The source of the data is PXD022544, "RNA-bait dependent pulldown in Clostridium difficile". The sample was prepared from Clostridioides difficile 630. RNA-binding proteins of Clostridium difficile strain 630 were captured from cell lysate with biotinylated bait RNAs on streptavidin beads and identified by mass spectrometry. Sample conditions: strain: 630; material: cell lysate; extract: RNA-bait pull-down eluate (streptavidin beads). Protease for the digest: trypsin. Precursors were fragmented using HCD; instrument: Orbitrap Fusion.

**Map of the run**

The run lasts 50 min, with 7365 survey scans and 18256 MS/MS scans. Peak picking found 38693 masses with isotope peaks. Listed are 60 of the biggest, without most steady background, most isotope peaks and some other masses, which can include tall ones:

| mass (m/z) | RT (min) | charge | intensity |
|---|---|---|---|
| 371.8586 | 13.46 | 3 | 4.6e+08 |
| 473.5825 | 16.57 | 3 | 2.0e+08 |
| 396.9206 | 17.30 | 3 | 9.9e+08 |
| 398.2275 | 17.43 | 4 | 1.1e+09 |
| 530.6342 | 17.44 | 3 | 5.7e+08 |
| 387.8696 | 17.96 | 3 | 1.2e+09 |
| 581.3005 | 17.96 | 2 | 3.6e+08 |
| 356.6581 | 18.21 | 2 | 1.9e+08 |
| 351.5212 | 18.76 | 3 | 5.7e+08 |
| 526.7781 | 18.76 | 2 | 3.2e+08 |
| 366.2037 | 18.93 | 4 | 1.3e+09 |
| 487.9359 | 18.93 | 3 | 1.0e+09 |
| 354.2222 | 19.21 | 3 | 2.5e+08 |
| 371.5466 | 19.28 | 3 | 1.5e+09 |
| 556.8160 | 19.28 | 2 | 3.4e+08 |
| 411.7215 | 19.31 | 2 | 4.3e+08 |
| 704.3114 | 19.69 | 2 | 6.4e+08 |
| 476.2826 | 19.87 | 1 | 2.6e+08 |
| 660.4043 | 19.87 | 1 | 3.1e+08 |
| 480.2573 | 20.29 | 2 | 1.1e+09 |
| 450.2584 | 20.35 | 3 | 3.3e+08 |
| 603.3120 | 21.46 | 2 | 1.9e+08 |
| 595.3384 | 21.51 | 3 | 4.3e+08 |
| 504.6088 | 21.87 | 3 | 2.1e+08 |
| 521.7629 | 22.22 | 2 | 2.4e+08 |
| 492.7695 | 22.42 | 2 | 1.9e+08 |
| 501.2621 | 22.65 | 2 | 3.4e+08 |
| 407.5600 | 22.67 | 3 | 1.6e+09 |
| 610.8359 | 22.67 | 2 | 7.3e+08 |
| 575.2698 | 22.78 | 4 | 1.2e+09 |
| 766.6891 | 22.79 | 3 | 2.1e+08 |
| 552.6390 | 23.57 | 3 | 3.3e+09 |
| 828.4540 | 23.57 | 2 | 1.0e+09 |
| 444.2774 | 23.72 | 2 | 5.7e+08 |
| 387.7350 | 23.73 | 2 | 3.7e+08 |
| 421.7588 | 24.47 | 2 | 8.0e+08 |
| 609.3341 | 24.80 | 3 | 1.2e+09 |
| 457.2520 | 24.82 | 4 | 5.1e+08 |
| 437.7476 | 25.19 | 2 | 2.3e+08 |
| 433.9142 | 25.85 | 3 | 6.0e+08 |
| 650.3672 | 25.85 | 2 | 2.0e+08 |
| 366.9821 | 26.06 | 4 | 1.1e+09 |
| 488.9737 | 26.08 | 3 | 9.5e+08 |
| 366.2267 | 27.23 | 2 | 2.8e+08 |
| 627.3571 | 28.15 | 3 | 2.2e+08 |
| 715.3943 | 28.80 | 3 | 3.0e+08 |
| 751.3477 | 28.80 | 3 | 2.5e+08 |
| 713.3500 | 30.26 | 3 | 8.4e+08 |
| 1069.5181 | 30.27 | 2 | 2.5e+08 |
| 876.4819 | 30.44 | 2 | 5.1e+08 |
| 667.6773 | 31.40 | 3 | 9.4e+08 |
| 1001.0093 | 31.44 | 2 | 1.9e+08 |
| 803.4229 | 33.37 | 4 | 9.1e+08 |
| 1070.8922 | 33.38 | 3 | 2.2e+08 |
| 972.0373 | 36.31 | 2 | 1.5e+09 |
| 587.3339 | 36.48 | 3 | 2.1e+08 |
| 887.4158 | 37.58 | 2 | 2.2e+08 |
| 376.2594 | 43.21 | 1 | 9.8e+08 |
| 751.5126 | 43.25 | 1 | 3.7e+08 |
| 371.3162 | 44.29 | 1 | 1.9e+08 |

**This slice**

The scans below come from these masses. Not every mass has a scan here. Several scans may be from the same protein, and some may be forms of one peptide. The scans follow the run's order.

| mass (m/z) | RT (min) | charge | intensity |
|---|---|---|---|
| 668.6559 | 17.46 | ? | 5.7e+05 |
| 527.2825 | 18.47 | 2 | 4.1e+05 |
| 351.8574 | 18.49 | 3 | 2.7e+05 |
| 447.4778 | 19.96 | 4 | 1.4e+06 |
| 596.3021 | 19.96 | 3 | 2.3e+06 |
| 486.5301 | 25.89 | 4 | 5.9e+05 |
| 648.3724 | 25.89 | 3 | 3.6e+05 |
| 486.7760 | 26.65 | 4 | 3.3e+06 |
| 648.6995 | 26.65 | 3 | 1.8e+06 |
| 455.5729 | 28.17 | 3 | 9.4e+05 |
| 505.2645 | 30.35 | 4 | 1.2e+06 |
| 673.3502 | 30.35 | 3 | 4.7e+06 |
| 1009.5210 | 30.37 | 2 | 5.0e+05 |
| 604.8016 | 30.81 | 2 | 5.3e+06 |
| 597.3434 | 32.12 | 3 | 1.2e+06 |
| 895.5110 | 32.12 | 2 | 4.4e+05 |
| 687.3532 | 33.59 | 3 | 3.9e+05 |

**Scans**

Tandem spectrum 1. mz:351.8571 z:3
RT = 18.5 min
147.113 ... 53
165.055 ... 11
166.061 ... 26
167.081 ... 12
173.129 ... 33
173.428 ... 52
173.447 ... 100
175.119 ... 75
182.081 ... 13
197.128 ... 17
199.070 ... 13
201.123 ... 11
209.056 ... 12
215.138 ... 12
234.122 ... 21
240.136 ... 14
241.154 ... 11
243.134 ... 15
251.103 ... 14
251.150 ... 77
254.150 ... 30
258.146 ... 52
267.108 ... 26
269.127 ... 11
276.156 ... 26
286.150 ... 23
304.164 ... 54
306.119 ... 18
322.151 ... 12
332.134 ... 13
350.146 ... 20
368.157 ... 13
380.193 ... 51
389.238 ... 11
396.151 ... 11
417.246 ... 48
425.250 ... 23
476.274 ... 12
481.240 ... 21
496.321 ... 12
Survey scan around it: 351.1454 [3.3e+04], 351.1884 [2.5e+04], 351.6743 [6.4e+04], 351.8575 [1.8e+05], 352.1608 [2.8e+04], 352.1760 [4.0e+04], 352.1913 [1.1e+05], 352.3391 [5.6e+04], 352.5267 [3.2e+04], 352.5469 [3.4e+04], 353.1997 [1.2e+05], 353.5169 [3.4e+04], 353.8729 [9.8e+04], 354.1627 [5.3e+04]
Interpreted peaks: y1 at 147.113 | b2 at 251.150 | y2-18 at 258.146 | y2 at 276.156 | internal-HET-18 at 350.146 | internal-HET at 368.157 | b3 at 380.193 | y3 at 389.238 | y4 at 476.274 | b4 at 481.240
Proposed peptide: IHETPSLEK
Chance of being right: 98%
Source protein: Ribonuclease R (rnr, Q185A2)

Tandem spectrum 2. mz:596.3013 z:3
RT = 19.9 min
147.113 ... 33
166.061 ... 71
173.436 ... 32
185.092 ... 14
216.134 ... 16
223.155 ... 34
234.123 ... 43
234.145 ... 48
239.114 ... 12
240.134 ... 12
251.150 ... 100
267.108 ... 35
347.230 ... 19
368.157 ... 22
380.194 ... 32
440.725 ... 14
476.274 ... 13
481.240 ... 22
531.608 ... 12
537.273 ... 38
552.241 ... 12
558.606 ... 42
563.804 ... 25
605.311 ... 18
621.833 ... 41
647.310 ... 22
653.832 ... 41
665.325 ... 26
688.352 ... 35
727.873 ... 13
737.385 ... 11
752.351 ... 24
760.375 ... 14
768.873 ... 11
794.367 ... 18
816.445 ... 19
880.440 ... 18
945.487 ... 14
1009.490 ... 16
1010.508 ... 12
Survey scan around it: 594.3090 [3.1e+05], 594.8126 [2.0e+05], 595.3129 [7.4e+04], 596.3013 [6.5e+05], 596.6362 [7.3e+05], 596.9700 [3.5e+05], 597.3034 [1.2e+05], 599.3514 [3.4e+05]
Against scan 1, the neutral mass is about 733.33 Da heavier. Shared peaks include scan 1's b2, b3, b4 and y1. Shifted by that mass: scan 1's y2 to 1009.490 (y8 here).
Interpreted peaks: y1 at 147.113 | internal-PS at 185.092 | y2-18 at 216.134 | a2 at 223.155 | y2 at 234.145 | internal-HE-28 at 239.114 | b2 at 251.150 | internal-HE at 267.108 | y3 at 347.230 | internal-HET at 368.157 | b3 at 380.194 | y7^2+ at 440.725 | y4 at 476.274 | b4 at 481.240 | y14^3+ at 558.606 | y5 at 605.311 | y11-64^2+ at 621.833 | b6-18 at 647.310 | y11^2+ at 653.832 | b6 at 665.325 | y6-64 at 688.352 | y6 at 752.351 | y13-17^2+ at 760.375 | y13^2+ at 768.873 | y7-64 at 816.445 | y7 at 880.440 | y8-64 at 945.487 | y8 at 1009.490
Proposed peptide: IHETPSLEKM(ox)EELSK
Chance of being right: 99%
Source protein: Ribonuclease R (rnr, Q185A2)

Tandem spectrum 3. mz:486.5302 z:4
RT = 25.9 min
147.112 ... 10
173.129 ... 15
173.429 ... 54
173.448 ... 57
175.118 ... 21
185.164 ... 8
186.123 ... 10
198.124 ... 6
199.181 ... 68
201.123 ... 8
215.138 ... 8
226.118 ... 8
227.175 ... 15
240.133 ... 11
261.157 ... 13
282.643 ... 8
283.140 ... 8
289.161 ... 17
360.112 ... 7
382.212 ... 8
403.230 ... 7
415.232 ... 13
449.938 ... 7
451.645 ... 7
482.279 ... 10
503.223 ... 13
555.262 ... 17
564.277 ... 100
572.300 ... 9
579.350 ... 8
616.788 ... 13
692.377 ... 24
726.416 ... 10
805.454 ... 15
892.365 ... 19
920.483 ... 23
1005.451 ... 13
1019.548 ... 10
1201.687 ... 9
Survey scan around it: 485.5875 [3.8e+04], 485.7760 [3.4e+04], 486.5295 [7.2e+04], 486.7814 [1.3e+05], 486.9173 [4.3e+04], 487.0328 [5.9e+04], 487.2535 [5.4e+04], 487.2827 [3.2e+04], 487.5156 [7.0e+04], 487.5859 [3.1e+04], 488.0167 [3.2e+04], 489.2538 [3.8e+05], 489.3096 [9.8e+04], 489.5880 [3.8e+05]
Interpreted peaks: y1 at 175.118 | internal-GK at 186.123 | a2 at 199.181 | b2 at 227.175 | y4^2+ at 282.643 | y6^2+ at 403.230 | precursor-17^4+ at 482.279 | y4 at 564.277 | y5 at 692.377 | y6 at 805.454 | y7 at 920.483 | y8 at 1019.548
Proposed peptide: IILNGKGEVVDIKPYER
Chance of being right: 90%
Source protein: Ribonuclease R (rnr, Q185A2)

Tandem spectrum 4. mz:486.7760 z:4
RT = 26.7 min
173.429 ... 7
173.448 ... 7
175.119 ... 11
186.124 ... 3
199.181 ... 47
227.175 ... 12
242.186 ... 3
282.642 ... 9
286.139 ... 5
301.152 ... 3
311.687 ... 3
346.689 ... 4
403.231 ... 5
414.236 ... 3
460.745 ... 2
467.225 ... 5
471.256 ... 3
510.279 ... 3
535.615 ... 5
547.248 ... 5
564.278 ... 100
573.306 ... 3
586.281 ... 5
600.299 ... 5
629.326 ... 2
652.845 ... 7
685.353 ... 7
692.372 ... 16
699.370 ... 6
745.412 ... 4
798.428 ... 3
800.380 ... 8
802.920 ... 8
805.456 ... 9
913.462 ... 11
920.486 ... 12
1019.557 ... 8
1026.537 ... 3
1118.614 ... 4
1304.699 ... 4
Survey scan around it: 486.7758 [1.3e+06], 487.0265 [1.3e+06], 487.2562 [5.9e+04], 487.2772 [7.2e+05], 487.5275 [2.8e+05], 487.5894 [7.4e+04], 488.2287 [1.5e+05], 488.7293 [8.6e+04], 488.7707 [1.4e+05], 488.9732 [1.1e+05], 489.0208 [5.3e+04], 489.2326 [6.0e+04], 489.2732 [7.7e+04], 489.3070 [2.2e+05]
Against scan 3, this peptide measures about 0.98 Da heavier. Recurring here: scan 3's y1, y4, y4^2+, y5, y6, y6^2+, y7 and y8.
Interpreted peaks: y1 at 175.119 | internal-GK at 186.124 | a2 at 199.181 | b2 at 227.175 | internal-IK at 242.186 | y4^2+ at 282.642 | internal-LN(deam)G at 286.139 | internal-N(deam)GK at 301.152 | y5^2+ at 346.689 | y6^2+ at 403.231 | internal-LN(deam)GK at 414.236 | y7^2+ at 460.745 | y3 at 467.225 | y8^2+ at 510.279 | y14^3+ at 535.615 | y4-17 at 547.248 | y4 at 564.278 | y15^3+ at 573.306 | y11^2+ at 652.845 | y5 at 692.372 | y13^2+ at 745.412 | y14^2+ at 802.920 | y6 at 805.456 | y7 at 920.486 | y8 at 1019.557 | y9 at 1118.614 | y11 at 1304.699
Proposed peptide: IILN(deam)GKGEVVDIKPYER
Chance of being right: 98%
Source protein: Ribonuclease R (rnr, Q185A2)

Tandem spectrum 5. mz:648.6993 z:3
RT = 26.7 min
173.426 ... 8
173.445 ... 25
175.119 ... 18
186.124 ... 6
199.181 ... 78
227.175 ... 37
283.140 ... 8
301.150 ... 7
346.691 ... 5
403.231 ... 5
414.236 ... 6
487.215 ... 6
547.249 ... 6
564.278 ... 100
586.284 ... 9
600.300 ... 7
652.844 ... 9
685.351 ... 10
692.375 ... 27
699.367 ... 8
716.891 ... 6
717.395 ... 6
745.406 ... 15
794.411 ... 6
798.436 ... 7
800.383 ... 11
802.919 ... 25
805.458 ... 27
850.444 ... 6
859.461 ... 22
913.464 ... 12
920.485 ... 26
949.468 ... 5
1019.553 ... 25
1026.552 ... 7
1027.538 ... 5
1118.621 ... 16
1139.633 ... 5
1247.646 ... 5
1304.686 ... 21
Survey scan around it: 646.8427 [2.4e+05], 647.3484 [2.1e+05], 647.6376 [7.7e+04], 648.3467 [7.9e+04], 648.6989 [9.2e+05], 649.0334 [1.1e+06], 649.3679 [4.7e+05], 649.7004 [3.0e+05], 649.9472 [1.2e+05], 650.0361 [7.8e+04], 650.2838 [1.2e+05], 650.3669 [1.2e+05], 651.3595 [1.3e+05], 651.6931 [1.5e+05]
The same neutral mass as scan 4, at another charge and at about the same time. Shared peaks include that scan's y6^2+, y7, y8, y9, y11, y11^2+, y13^2+ and y14^2+.
Interpreted peaks: y1 at 175.119 | internal-GK at 186.124 | a2 at 199.181 | b2 at 227.175 | internal-N(deam)GK at 301.150 | y5^2+ at 346.691 | y6^2+ at 403.231 | internal-LN(deam)GK at 414.236 | y4-17 at 547.249 | y4 at 564.278 | y11^2+ at 652.844 | y5 at 692.375 | y12^2+ at 716.891 | y12^2+ M+1 at 717.395 | y13^2+ at 745.406 | y14-17^2+ at 794.411 | y14^2+ at 802.919 | y6 at 805.458 | y15^2+ at 859.461 | y7 at 920.485 | y8 at 1019.553 | y9 at 1118.621 | b11 at 1139.633 | y11 at 1304.686
Proposed peptide: IILN(deam)GKGEVVDIKPYER
Chance of being right: 99%
Source protein: Ribonuclease R (rnr, Q185A2)

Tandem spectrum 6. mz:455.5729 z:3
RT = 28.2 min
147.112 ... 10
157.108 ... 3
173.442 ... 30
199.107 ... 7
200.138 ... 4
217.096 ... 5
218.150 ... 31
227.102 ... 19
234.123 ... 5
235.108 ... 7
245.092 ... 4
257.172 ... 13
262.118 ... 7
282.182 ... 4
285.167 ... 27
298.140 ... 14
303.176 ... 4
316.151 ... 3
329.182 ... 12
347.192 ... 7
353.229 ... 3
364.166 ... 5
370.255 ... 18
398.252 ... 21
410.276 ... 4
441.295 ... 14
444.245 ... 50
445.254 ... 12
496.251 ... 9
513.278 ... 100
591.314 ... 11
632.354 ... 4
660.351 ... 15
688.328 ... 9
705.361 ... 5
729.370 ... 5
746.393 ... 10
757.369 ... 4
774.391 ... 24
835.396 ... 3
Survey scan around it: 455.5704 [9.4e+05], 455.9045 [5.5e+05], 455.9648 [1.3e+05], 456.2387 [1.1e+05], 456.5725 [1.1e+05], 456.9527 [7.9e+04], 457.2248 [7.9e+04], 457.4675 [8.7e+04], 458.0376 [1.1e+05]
Interpreted peaks: y1 at 147.112 | internal-PE-28 at 199.107 | y2-18 at 200.138 | y2 at 218.150 | internal-PE at 227.102 | internal-FN-28 at 234.123 | a3 at 257.172 | internal-FN at 262.118 | b3 at 285.167 | internal-PEA at 298.140 | y3-18 at 329.182 | y3 at 347.192 | a4 at 370.255 | b4 at 398.252 | y4 at 444.245 | b5-17 at 496.251 | b5 at 513.278 | y5 at 591.314 | a6 at 632.354 | b6 at 660.351 | y6-17 at 688.328 | y6 at 705.361 | a7 at 746.393 | b7-17 at 757.369 | b7 at 774.391 | y7-17 at 835.396
Proposed peptide: RGAIDFNFPEAK
Chance of being right: 90%
Source protein: Ribonuclease R (rnr, Q185A2)

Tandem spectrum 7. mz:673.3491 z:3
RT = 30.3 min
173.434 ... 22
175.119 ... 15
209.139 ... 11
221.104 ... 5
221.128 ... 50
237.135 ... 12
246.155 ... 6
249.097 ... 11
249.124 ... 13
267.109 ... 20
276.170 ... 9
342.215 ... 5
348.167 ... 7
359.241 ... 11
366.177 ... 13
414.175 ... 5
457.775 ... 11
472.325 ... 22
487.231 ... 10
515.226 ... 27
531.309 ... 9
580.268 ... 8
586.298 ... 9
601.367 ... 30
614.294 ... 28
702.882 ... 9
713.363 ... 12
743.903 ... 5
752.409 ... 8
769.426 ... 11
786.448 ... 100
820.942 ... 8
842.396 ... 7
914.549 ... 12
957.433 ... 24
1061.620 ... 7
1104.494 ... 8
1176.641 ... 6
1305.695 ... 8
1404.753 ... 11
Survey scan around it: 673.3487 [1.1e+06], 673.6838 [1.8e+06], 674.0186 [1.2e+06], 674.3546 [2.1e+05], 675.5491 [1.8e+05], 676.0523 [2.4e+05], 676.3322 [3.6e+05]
Interpreted peaks: y1 at 175.119 | internal-HV-28 at 209.139 | a2 at 221.128 | internal-HV at 237.135 | y2 at 246.155 | internal-EH-18 at 249.097 | b2 at 249.124 | internal-EH at 267.109 | internal-FK at 276.170 | y3-17 at 342.215 | internal-EHV-18 at 348.167 | y3 at 359.241 | internal-EHV at 366.177 | internal-FEH at 414.175 | y8^2+ at 457.775 | y4 at 472.325 | a4 at 487.231 | b4 at 515.226 | y9^2+ at 531.309 | a5 at 586.298 | y5 at 601.367 | b5 at 614.294 | y12^2+ at 702.882 | b6 at 713.363 | y13-17^2+ at 743.903 | y13^2+ at 752.409 | y7-17 at 769.426 | y7 at 786.448 | y14^2+ at 820.942 | y8 at 914.549 | b8 at 957.433 | y9 at 1061.620 | b9 at 1104.494 | y10 at 1176.641 | y12 at 1404.753
Proposed peptide: TFEHVVEDFKNAEILAR
Chance of being right: 99%
Source protein: Ribonuclease R (rnr, Q185A2)

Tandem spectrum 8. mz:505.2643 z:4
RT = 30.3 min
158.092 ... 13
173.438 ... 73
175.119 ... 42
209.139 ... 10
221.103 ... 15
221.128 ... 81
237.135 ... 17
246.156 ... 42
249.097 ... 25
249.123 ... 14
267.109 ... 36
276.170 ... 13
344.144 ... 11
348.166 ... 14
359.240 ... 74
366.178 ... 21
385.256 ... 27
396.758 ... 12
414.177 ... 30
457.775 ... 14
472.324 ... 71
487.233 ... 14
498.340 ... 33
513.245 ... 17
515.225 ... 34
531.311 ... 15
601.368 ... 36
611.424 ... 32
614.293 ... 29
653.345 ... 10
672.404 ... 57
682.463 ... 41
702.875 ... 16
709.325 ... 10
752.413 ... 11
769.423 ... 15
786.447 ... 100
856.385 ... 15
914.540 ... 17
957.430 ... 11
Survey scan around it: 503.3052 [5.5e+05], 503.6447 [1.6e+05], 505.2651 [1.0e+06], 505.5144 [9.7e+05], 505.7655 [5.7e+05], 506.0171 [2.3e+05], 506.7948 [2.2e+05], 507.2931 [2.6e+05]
The same neutral mass as scan 7, at another charge and at about the same time. The peaks in common include that scan's y4, y5, y7, y8, y8^2+, y9^2+, y12^2+ and y13^2+.
Interpreted peaks: y1-17 at 158.092 | y1 at 175.119 | internal-HV-28 at 209.139 | a2 at 221.128 | internal-HV at 237.135 | y2 at 246.156 | internal-EH-18 at 249.097 | b2 at 249.123 | internal-EH at 267.109 | internal-FK at 276.170 | internal-VED at 344.144 | internal-EHV-18 at 348.166 | y3 at 359.240 | internal-EHV at 366.178 | internal-FEH at 414.177 | y8^2+ at 457.775 | y4 at 472.324 | a4 at 487.233 | internal-FEHV at 513.245 | b4 at 515.225 | y9^2+ at 531.311 | y5 at 601.368 | b5 at 614.293 | y11^2+ at 653.345 | y6 at 672.404 | y12^2+ at 702.875 | y13^2+ at 752.413 | y7-17 at 769.423 | y7 at 786.447 | y8 at 914.540 | b8 at 957.430
Proposed peptide: TFEHVVEDFKNAEILAR
Chance of being right: 99%
Source protein: Ribonuclease R (rnr, Q185A2)

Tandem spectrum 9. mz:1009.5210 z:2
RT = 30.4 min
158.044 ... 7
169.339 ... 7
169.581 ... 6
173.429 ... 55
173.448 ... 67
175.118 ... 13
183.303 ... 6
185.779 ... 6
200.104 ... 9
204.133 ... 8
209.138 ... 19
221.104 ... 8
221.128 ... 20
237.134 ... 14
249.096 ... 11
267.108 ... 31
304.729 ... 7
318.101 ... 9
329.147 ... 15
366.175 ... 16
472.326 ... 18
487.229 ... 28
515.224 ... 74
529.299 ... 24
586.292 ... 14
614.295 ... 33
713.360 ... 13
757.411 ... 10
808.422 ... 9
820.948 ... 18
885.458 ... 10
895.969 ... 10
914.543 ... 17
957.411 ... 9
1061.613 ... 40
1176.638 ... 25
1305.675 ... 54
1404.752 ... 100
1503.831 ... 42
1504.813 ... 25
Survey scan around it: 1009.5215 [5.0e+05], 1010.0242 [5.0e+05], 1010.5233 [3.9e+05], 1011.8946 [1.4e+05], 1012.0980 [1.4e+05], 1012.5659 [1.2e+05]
Same neutral mass as scan 8, at another charge and at about the same time. Shared peaks include scan 8's b4, b5, y1, y4 and y8.
Interpreted peaks: y1 at 175.118 | internal-HV-28 at 209.138 | a2 at 221.128 | internal-HV at 237.134 | internal-EH-18 at 249.096 | internal-EH at 267.108 | internal-EHV at 366.175 | y4 at 472.326 | a4 at 487.229 | b4 at 515.224 | b5 at 614.295 | b6 at 713.360 | y14^2+ at 820.948 | y15^2+ at 885.458 | y8 at 914.543 | y9 at 1061.613 | y10 at 1176.638 | y11 at 1305.675 | y12 at 1404.752 | y13 at 1503.831
Proposed peptide: TFEHVVEDFKNAEILAR
Chance of being right: 99%
Source protein: Ribonuclease R (rnr, Q185A2)

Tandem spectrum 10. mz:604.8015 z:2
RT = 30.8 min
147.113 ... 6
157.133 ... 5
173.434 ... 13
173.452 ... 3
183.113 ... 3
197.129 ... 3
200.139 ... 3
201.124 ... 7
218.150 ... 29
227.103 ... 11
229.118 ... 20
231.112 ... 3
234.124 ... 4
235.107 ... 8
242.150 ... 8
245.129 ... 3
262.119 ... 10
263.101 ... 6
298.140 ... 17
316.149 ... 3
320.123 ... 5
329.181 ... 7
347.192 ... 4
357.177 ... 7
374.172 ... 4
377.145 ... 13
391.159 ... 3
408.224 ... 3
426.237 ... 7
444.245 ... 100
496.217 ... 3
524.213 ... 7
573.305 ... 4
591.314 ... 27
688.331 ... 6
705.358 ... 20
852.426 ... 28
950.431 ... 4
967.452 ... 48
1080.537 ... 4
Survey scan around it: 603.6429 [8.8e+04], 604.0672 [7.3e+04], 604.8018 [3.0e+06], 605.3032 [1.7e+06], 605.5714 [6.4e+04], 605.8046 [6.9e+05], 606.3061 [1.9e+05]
Against scan 6, the neutral mass is about 156.11 Da lighter. Recurring here: scan 6's y1, y2, y3, y4, y5 and y6. Shifted by that mass: scan 6's b4 to 242.150 (b3 here), b5 to 357.177 (b4 here).
Interpreted peaks: y1 at 147.113 | y2-18 at 200.139 | y2-17 at 201.124 | y2 at 218.150 | internal-PE at 227.103 | internal-ID at 229.118 | internal-FN-28 at 234.124 | internal-DF-28 at 235.107 | b3 at 242.150 | internal-FP at 245.129 | internal-FN at 262.119 | internal-DF at 263.101 | internal-PEA at 298.140 | y3-18 at 329.181 | y3 at 347.192 | b4 at 357.177 | internal-FPE at 374.172 | internal-DFN at 377.145 | y4-18 at 426.237 | y4 at 444.245 | internal-DFNF at 524.213 | y5-18 at 573.305 | y5 at 591.314 | y6-17 at 688.331 | y6 at 705.358 | y7 at 852.426 | y8-17 at 950.431 | y8 at 967.452 | y9 at 1080.537
Proposed peptide: GAIDFNFPEAK
Chance of being right: 99%
Source protein: Ribonuclease R (rnr, Q185A2)

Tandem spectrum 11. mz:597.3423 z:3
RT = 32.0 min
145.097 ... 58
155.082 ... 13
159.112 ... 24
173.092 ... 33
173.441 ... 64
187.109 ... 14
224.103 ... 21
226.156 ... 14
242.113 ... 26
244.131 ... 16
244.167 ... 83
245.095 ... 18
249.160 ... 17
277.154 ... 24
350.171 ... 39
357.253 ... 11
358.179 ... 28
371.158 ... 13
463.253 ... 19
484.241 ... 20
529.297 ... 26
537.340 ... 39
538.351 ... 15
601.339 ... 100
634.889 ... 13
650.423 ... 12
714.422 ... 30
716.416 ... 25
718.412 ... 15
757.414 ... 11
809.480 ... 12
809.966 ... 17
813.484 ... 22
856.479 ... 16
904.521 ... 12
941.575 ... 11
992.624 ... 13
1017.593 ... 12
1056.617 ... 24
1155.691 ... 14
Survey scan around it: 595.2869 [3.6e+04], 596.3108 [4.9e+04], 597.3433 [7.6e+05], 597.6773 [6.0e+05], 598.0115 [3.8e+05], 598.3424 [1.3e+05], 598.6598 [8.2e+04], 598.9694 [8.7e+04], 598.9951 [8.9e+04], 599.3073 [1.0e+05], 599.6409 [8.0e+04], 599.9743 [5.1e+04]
Interpreted peaks: a2 at 145.097 | b2-18 at 155.082 | internal-SV-28 at 159.112 | b2 at 173.092 | internal-SV at 187.109 | y2-18 at 226.156 | b3-18 at 242.113 | y4-17^2+ at 244.131 | y2 at 244.167 | internal-PM(ox) at 245.095 | internal-YL-28 at 249.160 | internal-YL at 277.154 | internal-SVY at 350.171 | y3 at 357.253 | internal-IPM(ox) at 358.179 | internal-SVYL at 463.253 | y5-64 at 537.340 | y5 at 601.339 | y11^2+ at 634.889 | y6-64 at 650.423 | y6 at 714.422 | y12^2+ at 716.416 | y14^2+ at 809.480 | y7 at 813.484 | y8 at 941.575 | y9 at 1056.617 | y10 at 1155.691
Proposed peptide: ATSVYLVDKVIPM(ox)LPK
Chance of being right: 99%
Source protein: Ribonuclease R (rnr, Q185A2)

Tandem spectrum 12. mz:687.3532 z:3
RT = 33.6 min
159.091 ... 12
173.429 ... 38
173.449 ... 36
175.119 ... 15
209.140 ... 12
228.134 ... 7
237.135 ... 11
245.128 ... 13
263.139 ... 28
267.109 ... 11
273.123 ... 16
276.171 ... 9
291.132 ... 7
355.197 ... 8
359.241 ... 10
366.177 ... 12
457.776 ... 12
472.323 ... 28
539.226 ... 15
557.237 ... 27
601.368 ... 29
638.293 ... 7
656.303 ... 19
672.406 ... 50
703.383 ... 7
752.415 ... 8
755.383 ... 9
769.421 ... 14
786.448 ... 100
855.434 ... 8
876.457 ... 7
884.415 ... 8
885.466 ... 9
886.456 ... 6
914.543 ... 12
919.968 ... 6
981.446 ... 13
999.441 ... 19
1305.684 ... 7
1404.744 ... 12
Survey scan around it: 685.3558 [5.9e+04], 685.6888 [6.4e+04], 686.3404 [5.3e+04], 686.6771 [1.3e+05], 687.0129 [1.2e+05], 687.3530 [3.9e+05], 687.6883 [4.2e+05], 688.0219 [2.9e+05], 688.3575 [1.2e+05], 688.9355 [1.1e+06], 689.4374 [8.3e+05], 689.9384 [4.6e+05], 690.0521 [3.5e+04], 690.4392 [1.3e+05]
Compared with scan 8, this peptide measures about 42.01 Da heavier. Shared peaks include that scan's y3, y4, y5, y6, y7, y8, y8^2+ and y13^2+. Moved by the same mass: that scan's b2 to 291.132, b4 to 557.237, b5 to 656.303, b8 to 999.441.
Interpreted peaks: y1 at 175.119 | internal-HV-28 at 209.140 | internal-HV at 237.135 | a2 at 263.139 | internal-EH at 267.109 | b2-18 at 273.123 | internal-FK at 276.171 | b2 at 291.132 | y3 at 359.241 | internal-EHV at 366.177 | y8^2+ at 457.776 | y4 at 472.323 | b4-18 at 539.226 | b4 at 557.237 | y5 at 601.368 | b5-18 at 638.293 | b5 at 656.303 | y6 at 672.406 | y13^2+ at 752.415 | b6 at 755.383 | y7-17 at 769.421 | y7 at 786.448 | y15-18^2+ at 876.457 | b7 at 884.415 | y15^2+ at 885.466 | y8 at 914.543 | b8-18 at 981.446 | b8 at 999.441 | y11 at 1305.684 | y12 at 1404.744
Proposed peptide: (ac)-TFEHVVEDFKNAEILAR
Chance of being right: 90%
Source protein: Ribonuclease R (rnr, Q185A2)

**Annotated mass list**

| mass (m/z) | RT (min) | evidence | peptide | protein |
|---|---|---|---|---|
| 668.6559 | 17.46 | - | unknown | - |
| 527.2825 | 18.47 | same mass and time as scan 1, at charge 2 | IHETPSLEK | rnr |
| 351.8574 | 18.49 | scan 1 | IHETPSLEK | rnr |
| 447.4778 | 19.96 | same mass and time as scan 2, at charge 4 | IHETPSLEKM(ox)EELSK | rnr |
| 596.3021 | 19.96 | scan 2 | IHETPSLEKM(ox)EELSK | rnr |
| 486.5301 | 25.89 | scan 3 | IILNGKGEVVDIKPYER | rnr |
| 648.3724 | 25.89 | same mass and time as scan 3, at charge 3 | IILNGKGEVVDIKPYER | rnr |
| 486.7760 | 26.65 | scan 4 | IILN(deam)GKGEVVDIKPYER | rnr |
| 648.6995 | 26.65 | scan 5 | IILN(deam)GKGEVVDIKPYER | rnr |
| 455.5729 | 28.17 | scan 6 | RGAIDFNFPEAK | rnr |
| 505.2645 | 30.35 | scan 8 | TFEHVVEDFKNAEILAR | rnr |
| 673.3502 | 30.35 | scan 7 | TFEHVVEDFKNAEILAR | rnr |
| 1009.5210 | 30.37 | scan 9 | TFEHVVEDFKNAEILAR | rnr |
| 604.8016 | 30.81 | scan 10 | GAIDFNFPEAK | rnr |
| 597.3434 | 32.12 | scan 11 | ATSVYLVDKVIPM(ox)LPK | rnr |
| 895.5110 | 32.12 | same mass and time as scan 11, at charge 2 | ATSVYLVDKVIPM(ox)LPK | rnr |
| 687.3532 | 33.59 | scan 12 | (ac)-TFEHVVEDFKNAEILAR | rnr |

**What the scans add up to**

- Scans 1, 2, 3, 4, 5, 6, 7, 8, 9, 10, 11 and 12: 7 peptides of Ribonuclease R (rnr, Q185A2). These scans cover residues 307-322, 387-403, 412-440 and 473-487 of its 711 residues.